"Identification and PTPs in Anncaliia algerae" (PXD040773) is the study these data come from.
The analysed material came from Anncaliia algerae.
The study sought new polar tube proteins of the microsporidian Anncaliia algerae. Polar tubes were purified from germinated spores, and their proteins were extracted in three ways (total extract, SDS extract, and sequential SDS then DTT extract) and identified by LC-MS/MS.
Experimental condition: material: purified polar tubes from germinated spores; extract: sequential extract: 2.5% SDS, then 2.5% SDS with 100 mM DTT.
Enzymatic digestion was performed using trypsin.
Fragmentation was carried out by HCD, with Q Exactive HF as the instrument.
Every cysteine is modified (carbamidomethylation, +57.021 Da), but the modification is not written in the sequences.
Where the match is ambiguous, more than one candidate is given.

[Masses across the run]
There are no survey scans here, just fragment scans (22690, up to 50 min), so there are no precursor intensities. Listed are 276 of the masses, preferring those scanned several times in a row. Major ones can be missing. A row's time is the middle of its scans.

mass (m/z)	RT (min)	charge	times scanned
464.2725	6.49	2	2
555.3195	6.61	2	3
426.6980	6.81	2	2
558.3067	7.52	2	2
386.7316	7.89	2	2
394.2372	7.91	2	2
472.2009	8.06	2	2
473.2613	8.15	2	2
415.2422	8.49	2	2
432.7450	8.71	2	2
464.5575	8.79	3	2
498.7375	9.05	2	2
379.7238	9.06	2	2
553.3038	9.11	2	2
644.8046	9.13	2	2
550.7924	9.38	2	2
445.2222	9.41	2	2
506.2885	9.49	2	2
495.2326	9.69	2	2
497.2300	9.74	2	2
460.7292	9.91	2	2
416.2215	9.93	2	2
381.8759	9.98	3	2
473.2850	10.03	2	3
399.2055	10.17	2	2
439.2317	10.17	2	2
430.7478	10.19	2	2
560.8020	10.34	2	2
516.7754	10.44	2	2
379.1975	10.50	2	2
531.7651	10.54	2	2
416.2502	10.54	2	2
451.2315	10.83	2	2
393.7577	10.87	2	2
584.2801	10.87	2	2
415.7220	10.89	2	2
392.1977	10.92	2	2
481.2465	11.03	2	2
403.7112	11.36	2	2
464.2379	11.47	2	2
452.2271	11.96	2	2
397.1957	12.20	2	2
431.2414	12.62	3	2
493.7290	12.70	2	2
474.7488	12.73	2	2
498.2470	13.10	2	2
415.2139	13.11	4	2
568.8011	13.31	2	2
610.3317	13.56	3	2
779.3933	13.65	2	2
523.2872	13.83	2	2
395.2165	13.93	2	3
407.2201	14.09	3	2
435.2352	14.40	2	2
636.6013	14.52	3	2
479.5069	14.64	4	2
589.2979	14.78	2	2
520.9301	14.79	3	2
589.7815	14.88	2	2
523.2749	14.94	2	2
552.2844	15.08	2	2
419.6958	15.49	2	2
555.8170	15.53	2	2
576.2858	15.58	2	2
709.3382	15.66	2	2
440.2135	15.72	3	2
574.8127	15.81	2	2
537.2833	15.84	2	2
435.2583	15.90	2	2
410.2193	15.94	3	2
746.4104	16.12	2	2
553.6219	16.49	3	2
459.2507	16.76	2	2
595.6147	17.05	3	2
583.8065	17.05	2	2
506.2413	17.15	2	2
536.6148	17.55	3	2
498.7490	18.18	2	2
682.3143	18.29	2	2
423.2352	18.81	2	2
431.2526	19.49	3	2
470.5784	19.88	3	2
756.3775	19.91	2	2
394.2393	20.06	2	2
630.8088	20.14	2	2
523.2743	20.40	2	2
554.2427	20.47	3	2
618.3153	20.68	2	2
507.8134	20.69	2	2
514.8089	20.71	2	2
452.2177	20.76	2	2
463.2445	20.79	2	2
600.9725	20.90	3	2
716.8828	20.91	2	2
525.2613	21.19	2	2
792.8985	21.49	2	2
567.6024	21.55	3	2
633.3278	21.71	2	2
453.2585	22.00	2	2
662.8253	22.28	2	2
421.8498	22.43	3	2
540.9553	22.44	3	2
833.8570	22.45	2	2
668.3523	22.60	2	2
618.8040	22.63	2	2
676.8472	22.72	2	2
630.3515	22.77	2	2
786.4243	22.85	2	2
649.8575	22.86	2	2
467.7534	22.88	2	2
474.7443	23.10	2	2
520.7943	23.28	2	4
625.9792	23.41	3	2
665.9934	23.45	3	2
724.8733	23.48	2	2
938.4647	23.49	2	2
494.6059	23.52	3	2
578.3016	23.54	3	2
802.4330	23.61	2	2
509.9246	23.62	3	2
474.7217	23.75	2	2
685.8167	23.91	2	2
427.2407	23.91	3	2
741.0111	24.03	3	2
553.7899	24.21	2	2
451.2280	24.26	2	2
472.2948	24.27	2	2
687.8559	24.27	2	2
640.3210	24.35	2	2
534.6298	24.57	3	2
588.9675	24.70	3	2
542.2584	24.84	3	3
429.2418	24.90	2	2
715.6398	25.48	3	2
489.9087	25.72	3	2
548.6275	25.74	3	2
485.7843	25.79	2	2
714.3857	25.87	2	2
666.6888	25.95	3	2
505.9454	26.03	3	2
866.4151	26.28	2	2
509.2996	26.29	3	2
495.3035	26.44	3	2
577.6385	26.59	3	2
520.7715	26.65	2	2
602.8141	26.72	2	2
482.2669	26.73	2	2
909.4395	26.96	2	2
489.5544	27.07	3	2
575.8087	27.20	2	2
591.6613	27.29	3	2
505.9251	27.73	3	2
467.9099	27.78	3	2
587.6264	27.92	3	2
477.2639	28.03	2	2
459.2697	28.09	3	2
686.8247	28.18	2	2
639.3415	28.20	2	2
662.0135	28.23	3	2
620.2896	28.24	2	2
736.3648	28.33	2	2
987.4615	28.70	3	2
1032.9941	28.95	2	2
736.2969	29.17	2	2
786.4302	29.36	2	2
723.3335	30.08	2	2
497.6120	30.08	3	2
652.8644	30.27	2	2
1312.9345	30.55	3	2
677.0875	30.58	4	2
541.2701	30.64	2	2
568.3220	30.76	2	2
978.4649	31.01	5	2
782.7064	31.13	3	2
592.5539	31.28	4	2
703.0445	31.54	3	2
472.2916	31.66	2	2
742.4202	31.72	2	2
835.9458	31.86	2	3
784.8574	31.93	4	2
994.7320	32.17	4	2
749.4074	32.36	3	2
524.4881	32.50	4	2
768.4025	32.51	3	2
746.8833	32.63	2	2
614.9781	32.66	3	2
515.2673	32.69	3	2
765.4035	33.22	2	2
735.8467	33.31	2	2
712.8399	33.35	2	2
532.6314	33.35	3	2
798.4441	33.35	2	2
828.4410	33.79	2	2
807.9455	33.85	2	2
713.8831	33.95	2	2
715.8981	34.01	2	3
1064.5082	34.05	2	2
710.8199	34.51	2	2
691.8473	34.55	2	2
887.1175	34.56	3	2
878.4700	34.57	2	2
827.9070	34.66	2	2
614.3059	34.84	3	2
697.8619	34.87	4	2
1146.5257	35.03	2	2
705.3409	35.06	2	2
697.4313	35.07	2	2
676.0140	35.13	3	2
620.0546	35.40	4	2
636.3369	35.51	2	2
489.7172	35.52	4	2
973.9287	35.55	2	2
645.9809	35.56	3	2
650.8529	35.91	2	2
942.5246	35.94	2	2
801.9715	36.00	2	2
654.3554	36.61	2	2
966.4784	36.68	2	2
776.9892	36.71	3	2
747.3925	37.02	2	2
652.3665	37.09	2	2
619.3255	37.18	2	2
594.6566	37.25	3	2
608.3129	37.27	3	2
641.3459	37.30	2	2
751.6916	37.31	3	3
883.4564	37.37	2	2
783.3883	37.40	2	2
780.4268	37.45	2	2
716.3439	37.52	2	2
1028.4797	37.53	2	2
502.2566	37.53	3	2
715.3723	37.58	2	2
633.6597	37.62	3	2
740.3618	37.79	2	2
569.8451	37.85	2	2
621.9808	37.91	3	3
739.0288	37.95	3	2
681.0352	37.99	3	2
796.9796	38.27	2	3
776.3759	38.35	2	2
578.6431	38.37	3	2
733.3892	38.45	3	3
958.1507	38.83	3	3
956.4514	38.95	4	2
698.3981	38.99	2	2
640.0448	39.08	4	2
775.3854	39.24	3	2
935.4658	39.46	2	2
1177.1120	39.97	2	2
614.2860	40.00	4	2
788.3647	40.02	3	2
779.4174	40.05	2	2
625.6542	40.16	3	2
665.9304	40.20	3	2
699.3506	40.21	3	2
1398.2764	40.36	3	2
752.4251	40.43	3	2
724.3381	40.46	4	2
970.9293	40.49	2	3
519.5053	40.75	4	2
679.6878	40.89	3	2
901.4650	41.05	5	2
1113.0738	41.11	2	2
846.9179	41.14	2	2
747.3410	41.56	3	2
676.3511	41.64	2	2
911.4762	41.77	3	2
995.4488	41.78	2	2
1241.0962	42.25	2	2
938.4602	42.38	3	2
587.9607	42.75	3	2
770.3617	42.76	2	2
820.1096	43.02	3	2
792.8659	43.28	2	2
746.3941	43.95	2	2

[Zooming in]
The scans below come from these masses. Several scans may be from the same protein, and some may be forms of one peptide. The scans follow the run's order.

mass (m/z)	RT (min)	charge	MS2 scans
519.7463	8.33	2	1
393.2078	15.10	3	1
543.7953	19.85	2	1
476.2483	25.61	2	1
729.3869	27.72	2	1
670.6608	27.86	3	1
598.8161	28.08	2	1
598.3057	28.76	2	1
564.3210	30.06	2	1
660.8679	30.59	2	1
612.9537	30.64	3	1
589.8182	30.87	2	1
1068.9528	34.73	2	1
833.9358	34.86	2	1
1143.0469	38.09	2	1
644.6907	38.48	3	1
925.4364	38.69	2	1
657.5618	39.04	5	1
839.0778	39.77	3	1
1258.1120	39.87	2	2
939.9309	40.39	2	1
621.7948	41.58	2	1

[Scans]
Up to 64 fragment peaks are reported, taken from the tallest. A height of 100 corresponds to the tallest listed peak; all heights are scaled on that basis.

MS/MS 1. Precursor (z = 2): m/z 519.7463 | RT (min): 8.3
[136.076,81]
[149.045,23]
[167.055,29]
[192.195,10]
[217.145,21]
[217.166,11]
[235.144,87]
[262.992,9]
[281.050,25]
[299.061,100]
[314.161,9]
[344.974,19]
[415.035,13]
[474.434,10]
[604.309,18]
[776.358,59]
Call: YVGDEAQTR 90%
Peak labels:
136.076  immonium Y
235.144  a2
604.309  y5
776.358  y7

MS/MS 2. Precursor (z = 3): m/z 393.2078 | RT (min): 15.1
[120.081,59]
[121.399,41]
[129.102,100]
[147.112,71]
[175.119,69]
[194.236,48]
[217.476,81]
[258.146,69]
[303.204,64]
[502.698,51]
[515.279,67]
Call: KEYELPDGVK 90%
Peak labels:
129.102  y1-18
147.112  y1
258.146  b2
303.204  y3
515.279  y5

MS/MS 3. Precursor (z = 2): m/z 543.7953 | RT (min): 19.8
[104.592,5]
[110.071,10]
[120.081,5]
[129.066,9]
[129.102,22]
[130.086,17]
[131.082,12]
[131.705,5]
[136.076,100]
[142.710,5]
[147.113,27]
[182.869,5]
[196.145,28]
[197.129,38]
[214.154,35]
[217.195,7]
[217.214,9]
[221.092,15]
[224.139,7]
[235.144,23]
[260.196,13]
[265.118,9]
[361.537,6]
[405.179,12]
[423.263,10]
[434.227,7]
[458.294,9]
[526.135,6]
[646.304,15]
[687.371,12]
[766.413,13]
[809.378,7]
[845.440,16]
Call: QISATYYLK 99%
Peak labels:
129.102  y1-18
130.086  y1-17
136.076  immonium Y
147.113  y1
214.154  a2
224.139  b2-18
260.196  y2
265.118  int TY
423.263  y3
687.371  y5
809.378  b7-18
845.440  y7

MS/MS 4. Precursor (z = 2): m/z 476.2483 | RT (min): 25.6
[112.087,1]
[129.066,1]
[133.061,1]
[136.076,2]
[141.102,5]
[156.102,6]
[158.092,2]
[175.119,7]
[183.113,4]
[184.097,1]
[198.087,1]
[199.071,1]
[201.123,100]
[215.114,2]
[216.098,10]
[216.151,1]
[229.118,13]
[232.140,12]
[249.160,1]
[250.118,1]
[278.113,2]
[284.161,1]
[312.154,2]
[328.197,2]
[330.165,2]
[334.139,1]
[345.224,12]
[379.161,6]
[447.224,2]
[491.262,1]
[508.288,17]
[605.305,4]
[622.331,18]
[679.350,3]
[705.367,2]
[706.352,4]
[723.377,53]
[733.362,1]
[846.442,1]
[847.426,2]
Call: DITNYLGR 99%
Peak labels:
112.087  immonium R-17
136.076  immonium Y
158.092  y1-17
175.119  y1
198.087  int TN-18
201.123  a2
215.114  y2-17
216.098  int TN
229.118  b2
232.140  y2
250.118  int NY-28
278.113  int NY
312.154  b3-18
328.197  y3-17
330.165  b3
345.224  y3
379.161  int TNY
491.262  y4-17
508.288  y4
605.305  y5-17
622.331  y5
705.367  y6-18
706.352  y6-17
723.377  y6

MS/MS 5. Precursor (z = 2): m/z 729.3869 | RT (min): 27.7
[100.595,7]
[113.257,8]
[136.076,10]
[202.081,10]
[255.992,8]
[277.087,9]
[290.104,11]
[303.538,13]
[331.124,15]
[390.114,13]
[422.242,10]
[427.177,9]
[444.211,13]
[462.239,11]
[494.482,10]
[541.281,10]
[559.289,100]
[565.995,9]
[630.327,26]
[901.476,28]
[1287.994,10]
Call: ISNELSALAPPSMK 90%
Peak labels:
202.081  int SN
331.124  int SNE
427.177  b4-17
444.211  b4
462.239  y4
541.281  y5-18
559.289  y5
630.327  y6
901.476  y9

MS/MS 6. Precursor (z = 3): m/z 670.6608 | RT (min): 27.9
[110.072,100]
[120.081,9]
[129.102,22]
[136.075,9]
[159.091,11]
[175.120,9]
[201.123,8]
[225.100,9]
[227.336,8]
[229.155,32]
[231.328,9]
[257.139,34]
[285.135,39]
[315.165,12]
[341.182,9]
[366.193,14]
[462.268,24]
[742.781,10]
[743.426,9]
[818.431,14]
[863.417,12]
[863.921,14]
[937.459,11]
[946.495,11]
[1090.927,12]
Call: HFVLDEADHQLQDLSSR 90%
Peak labels:
110.072  immonium H
120.081  immonium F
175.120  y1
201.123  int LS
257.139  a2
285.135  b2
366.193  b3-18
462.268  y4
818.431  y7
863.417  y15^2
863.921  y15^2 13C
946.495  y8

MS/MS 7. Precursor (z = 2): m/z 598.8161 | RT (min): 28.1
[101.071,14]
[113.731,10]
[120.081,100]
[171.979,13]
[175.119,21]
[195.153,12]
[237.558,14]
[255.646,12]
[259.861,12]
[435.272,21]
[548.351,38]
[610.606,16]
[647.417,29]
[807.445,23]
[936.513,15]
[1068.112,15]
Call: FNQCVIFLR 99%
Peak labels:
101.071  immonium Q
120.081  immonium F
175.119  y1
435.272  y3
548.351  y4
647.417  y5
807.445  y6

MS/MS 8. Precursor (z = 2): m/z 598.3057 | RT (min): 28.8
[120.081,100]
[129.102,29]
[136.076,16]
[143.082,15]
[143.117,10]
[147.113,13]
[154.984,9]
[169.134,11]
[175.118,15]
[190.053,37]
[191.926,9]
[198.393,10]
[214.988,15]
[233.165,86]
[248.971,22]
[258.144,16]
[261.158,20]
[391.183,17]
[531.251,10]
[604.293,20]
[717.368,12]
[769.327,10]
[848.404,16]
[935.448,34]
Call: IFSMLNVDEK 99%
Peak labels:
120.081  immonium F
129.102  y1-18
147.113  y1
233.165  a2
258.144  y2-18
261.158  b2
391.183  y3
604.293  y5
717.368  y6
848.404  y7
935.448  y8

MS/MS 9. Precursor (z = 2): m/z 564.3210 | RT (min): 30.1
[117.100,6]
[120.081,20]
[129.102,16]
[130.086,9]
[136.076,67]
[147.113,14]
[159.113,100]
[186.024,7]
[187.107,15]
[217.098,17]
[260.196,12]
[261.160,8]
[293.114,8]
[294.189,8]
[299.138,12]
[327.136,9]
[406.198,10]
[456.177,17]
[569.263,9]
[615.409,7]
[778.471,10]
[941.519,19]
Call: SVYYELLIK 99%
Peak labels:
129.102  y1-18
130.086  y1-17
136.076  immonium Y
147.113  y1
159.113  a2
187.107  b2
260.196  y2
293.114  int YE
299.138  int YY-28
327.136  int YY
406.198  int YEL
456.177  int YYE
569.263  int YYEL
615.409  y5
778.471  y6
941.519  y7

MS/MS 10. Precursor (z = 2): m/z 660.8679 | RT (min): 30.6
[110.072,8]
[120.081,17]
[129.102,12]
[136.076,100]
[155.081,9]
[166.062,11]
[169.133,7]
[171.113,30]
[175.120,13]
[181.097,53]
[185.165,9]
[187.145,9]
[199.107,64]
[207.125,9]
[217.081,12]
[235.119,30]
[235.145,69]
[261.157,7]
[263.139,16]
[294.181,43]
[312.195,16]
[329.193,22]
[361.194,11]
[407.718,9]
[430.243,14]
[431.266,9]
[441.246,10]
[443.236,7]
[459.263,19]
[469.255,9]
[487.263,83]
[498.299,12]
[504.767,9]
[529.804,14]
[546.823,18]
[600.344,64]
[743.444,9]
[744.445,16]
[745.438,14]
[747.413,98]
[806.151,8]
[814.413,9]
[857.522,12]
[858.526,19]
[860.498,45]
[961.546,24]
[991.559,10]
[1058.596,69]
Call: VYPTIFIGTPGR 99%
Peak labels:
120.081  immonium F
136.076  immonium Y
155.081  int PG
171.113  int IG
175.120  y1
181.097  int PT-18
199.107  int PT
235.145  a2
263.139  b2
329.193  y3
430.243  y4
431.266  int IFIG
459.263  int PTIF
469.255  y5-18
487.263  y5
529.804  y10^2
600.344  y6
747.413  y7
860.498  y8
961.546  y9
1058.596  y10

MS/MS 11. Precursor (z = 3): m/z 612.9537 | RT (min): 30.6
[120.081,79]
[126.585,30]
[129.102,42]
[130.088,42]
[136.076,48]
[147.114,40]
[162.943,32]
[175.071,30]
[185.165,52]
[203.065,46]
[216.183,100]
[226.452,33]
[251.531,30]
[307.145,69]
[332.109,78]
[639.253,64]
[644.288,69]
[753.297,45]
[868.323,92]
Call: SDEIQALVIDNGSGMCK 99%
Peak labels:
129.102  y1-18
130.088  y1-17
147.114  y1
175.071  a2
203.065  b2
307.145  y2
332.109  b3
639.253  y6
644.288  b6
753.297  y7
868.323  y8

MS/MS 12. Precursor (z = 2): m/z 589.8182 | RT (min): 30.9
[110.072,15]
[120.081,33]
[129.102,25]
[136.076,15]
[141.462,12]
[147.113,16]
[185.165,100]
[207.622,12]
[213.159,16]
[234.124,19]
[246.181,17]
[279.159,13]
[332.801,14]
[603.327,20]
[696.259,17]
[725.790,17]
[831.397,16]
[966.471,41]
Call: LVDTFLEDVK 85%
Peak labels:
120.081  immonium F
129.102  y1-18
147.113  y1
185.165  a2
213.159  b2
246.181  y2
603.327  y5
966.471  y8

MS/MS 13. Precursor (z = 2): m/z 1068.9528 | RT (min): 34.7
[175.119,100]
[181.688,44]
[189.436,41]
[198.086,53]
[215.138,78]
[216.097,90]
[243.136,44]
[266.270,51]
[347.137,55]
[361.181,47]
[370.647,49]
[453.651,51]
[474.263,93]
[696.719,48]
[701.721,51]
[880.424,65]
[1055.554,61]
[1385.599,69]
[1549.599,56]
Call: EISQMYCETDQMFLADR 90%
Peak labels:
175.119  y1
198.086  int SQ-18
215.138  a2
216.097  int SQ
243.136  b2
347.137  int SQM
361.181  y3
474.263  y4
880.424  y7
1385.599  y11

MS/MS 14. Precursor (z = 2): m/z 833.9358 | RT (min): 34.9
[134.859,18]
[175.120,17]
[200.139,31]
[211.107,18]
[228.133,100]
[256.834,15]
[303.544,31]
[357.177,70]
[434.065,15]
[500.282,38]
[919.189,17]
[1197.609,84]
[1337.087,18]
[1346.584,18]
Call: NLEIPSGELDVPLDR 90%
Peak labels:
175.120  y1
200.139  a2
211.107  b2-17
228.133  b2
357.177  b3
500.282  y4
1197.609  y11

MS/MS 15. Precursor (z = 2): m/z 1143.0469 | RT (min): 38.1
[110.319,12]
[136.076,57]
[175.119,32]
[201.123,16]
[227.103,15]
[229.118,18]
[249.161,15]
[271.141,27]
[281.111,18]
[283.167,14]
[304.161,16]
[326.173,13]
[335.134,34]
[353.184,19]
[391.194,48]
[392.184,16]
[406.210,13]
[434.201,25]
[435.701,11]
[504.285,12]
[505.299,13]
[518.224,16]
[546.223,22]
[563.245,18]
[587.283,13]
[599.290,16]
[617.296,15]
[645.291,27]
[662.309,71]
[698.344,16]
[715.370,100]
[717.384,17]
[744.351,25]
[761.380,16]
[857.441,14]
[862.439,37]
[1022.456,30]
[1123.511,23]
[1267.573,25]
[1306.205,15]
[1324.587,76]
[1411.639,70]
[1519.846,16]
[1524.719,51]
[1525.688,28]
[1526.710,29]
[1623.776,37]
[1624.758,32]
Call: DLYGNVVLSGGSTCFPNLSER 99%
Peak labels:
136.076  immonium Y
175.119  y1
201.123  a2
229.118  b2
271.141  int GNV
304.161  y2
335.134  int YGN
391.194  y3
392.184  b3
434.201  int YGNV
504.285  y4
546.223  b5-17
563.245  b5
645.291  b6-17
662.309  b6
698.344  y6-17
715.370  y6
744.351  b7-17
761.380  b7
857.441  b8-17
862.439  y7
1022.456  y8
1123.511  y9
1267.573  y11
1324.587  y12
1411.639  y13
1524.719  y14
1623.776  y15

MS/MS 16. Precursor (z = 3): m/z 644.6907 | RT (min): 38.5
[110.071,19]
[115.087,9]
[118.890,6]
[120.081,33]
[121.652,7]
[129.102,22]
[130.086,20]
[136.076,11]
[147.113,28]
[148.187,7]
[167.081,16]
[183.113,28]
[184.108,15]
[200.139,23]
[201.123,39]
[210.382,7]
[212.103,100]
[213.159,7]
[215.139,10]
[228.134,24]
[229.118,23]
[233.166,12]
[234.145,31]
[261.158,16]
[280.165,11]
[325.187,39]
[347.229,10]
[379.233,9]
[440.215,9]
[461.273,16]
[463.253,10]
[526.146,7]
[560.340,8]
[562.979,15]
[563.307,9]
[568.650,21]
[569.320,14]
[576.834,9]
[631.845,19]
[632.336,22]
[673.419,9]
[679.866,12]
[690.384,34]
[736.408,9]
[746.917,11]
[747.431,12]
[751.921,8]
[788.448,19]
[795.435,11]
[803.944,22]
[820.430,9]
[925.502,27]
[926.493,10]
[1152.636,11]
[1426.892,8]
Call: LDPNIVQNIHDLVNLSK 99%
Peak labels:
110.071  immonium H
129.102  y1-18
130.086  y1-17
147.113  y1
184.108  int PN-28
200.139  int NI-28
201.123  a2
212.103  int PN
213.159  int IV
228.134  int NI
229.118  b2
234.145  y2
325.187  int PNI
347.229  y3
440.215  b4
461.273  y4
463.253  y8^2
560.340  y5
568.650  y15^3
631.845  y11-18^2
632.336  y11-17^2
673.419  y6
690.384  y12^2
736.408  b13^2
746.917  y13^2
788.448  y7
795.435  y14-17^2
803.944  y14^2
925.502  y8
1152.636  y10

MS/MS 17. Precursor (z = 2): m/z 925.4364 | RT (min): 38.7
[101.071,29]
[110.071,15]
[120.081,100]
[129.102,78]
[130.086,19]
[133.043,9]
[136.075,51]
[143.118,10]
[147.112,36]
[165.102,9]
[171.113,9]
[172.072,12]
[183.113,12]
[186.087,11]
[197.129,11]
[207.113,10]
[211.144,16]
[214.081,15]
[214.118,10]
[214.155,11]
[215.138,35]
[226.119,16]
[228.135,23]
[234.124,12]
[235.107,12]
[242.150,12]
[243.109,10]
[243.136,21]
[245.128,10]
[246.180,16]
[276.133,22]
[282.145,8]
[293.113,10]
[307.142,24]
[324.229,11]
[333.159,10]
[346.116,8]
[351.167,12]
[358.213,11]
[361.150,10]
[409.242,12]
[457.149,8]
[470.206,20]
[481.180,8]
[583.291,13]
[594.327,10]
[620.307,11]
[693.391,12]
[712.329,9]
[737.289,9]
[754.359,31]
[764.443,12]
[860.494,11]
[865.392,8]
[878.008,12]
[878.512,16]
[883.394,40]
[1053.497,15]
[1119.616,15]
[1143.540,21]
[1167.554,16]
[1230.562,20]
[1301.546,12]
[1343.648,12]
Call: GSSFQISPEYTMDLFK 90%
Peak labels:
101.071  immonium Q
120.081  immonium F
129.102  y1-18
130.086  y1-17
136.075  immonium Y
147.112  y1
214.081  b3-18
361.150  b4-18
620.307  b6
1143.540  y9
1230.562  y10
1343.648  y11

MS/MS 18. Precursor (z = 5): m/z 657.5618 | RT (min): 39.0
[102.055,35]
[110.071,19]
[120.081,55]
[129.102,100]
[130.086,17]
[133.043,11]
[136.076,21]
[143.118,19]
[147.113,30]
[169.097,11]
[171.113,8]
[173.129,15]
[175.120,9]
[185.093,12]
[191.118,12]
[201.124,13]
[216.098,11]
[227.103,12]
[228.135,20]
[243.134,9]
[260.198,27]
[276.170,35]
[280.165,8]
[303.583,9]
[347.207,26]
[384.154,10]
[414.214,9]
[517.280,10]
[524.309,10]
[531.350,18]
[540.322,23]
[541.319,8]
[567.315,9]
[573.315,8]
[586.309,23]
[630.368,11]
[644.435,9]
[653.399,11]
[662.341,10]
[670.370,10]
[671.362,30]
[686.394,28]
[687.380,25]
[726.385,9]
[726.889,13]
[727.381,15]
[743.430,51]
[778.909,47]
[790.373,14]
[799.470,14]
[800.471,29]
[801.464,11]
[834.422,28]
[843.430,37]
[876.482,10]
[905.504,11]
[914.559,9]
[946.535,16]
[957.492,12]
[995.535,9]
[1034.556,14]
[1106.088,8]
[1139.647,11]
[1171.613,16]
Call: FKAPELLFKPSLGGIESQGIHETCLASILK 99%
Peak labels:
102.055  immonium E
110.071  immonium H
120.081  immonium F
129.102  y1-18
130.086  y1-17
133.043  immonium C(cam)
143.118  int LG-28
147.113  y1
169.097  int AP
171.113  int LG
173.129  int SL-28
185.093  int PS
201.124  int SL
216.098  int SQ
227.103  int PE
228.135  int LGG
243.134  int EL
260.198  y2
276.170  b2
347.207  b3
531.350  y5
586.309  y10^2
644.435  y6
671.362  y12^2
686.394  b6
726.385  y13-18^2
726.889  y13-18^2 13C
743.430  b14^2
778.909  y14^2
799.470  b7
834.422  y15-18^2
843.430  y15^2
905.504  y8
946.535  b8
1034.556  y9
1171.613  y10

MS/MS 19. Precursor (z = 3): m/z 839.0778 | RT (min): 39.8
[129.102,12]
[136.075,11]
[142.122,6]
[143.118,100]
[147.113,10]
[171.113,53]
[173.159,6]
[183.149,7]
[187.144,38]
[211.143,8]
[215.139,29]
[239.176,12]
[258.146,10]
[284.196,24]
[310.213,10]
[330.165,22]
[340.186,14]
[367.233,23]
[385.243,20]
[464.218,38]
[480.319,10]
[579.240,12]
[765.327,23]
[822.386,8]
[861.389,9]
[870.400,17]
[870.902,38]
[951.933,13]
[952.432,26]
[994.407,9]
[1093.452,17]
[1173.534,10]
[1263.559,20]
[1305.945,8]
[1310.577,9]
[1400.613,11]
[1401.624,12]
Call: GILTLDYPIEHGIVNDWDGMEK 99%
Peak labels:
129.102  y1-18
136.075  immonium Y
143.118  a2
147.113  y1
171.113  b2
183.149  int PI-28
187.144  int LT-28
211.143  int PI
215.139  int LT
258.146  y2-18
284.196  b3
330.165  int TLD
340.186  int PIE
367.233  b4-18
385.243  b4
464.218  y4
480.319  b5-18
579.240  y5
765.327  y6
861.389  y15-18^2
870.400  y15^2
951.933  y16^2
952.432  y16^2 13C
994.407  y8
1093.452  y9
1263.559  y11
1400.613  y12
1401.624  y12 13C

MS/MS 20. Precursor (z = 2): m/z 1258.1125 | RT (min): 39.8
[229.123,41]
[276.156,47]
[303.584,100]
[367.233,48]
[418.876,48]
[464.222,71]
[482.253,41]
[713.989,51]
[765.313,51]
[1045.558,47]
Call: GILTLDYPIEHGIVNDWDGMEK 60%
Peak labels:
276.156  y2
367.233  b4-18
464.222  y4
765.313  y6

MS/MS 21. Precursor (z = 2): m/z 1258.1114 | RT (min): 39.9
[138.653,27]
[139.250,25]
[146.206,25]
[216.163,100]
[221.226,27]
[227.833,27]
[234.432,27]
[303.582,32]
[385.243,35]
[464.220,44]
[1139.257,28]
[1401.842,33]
Call: GILTLDYPIEHGIVNDWDGMEK 60%
Peak labels:
385.243  b4
464.220  y4

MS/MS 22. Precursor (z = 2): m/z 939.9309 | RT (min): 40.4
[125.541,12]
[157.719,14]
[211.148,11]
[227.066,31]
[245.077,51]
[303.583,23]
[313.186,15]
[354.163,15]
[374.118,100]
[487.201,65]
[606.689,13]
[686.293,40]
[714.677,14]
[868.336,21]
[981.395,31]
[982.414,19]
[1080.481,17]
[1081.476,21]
Relative to scan 11, this peptide measures about 42.01 Da heavier. Recurring here: that scan's y8. Shifted by that mass: scan 11's b2 to 245.077, b3 to 374.118, b6 to 686.293.
Call: (ac)-SDEIQALVIDNGSGMCK 90%
Peak labels:
227.066  b2-18
245.077  b2
313.186  int IQA
374.118  b3
487.201  b4
686.293  b6
868.336  y8
981.395  y9
1080.481  y10
1081.476  y10 13C

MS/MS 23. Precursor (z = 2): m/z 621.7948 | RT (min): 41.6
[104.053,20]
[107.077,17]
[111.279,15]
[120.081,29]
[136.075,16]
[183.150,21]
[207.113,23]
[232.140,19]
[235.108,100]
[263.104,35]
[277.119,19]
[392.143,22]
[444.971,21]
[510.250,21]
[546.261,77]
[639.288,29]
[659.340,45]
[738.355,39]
Call: DFELVEFMGR 99%
Peak labels:
104.053  immonium M
120.081  immonium F
232.140  y2
235.108  a2
263.104  b2
277.119  int FE
392.143  b3
510.250  y4
639.288  y5
738.355  y6

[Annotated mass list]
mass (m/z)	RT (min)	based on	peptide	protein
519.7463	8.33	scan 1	YVGDEAQTR	Actin-2 (A0A059F032)
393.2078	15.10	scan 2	KEYELPDGVK	Actin-2 (A0A059F032)
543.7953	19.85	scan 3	QISATYYLK	methionine--tRNA ligase (A0A059EXZ3)
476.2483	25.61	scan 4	DITNYLGR	Actin-2 (A0A059F032)
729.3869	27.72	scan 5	ISNELSALAPPSMK	Actin-2 (A0A059F032)
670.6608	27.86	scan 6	HFVLDEADHQLQDLSSR	RNA helicase (A0A059F1M6)
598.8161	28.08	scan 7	FNQCVIFLR	RNA helicase (A0A059F1M6)
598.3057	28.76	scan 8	IFSMLNVDEK	methionine--tRNA ligase (A0A059EXZ3)
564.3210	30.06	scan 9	SVYYELLIK	Tyrosine--tRNA ligase (A0A059F0Q4)
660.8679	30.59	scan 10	VYPTIFIGTPGR	RNA helicase (A0A059F1M6)
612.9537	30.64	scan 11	SDEIQALVIDNGSGMCK	Actin-2 (A0A059F032)
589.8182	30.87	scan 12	LVDTFLEDVK	SERPINA1 of Bos taurus, a contaminant
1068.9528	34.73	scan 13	EISQMYCETDQMFLADR	methionine--tRNA ligase (A0A059EXZ3)
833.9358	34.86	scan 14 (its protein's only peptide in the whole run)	NLEIPSGELDVPLDR	FCP1 homology domain-containing protein (A0A059F5J8) (rests on one peptide)
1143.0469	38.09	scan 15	DLYGNVVLSGGSTCFPNLSER	Actin-2 (A0A059F032)
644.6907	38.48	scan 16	LDPNIVQNIHDLVNLSK	methionine--tRNA ligase (A0A059EXZ3)
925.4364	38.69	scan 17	GSSFQISPEYTMDLFK	Tyrosine--tRNA ligase (A0A059F0Q4)
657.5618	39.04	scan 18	FKAPELLFKPSLGGIESQGIHETCLASILK	Actin-2 (A0A059F032)
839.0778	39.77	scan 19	GILTLDYPIEHGIVNDWDGMEK	Actin-2 (A0A059F032)
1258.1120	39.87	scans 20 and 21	GILTLDYPIEHGIVNDWDGMEK (uncertain)	Actin-2 (A0A059F032), if the peptide is right
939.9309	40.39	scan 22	(ac)-SDEIQALVIDNGSGMCK	Actin-2 (A0A059F032)
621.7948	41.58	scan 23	DFELVEFMGR	methionine--tRNA ligase (A0A059EXZ3)

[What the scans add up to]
- Scans 1, 2, 4, 5, 11, 15, 18, 19 and 22: 8 peptides of Actin-2 (H312_02253, A0A059F032). These scans cover residues 2-18, 53-61, 63-84, 184-191, 235-244, 252-281 and 289-323 of its 372 residues. Scans 20 and 21 may belong here too.
- Scans 3, 8, 13, 16 and 23: 5 peptides of methionine--tRNA ligase (H312_02801, A0A059EXZ3). These scans cover residues 122-138, 278-287, 312-320, 490-499 and 525-541 of its 542 residues.
- Scans 6, 7 and 10: 3 peptides of RNA helicase (H312_01714, A0A059F1M6). These scans cover residues 142-153, 170-186 and 263-271 of its 393 residues.
- Scans 9 and 17: 2 peptides of Tyrosine--tRNA ligase (H312_01717, A0A059F0Q4). These scans cover residues 90-98 and 116-131 of its 343 residues.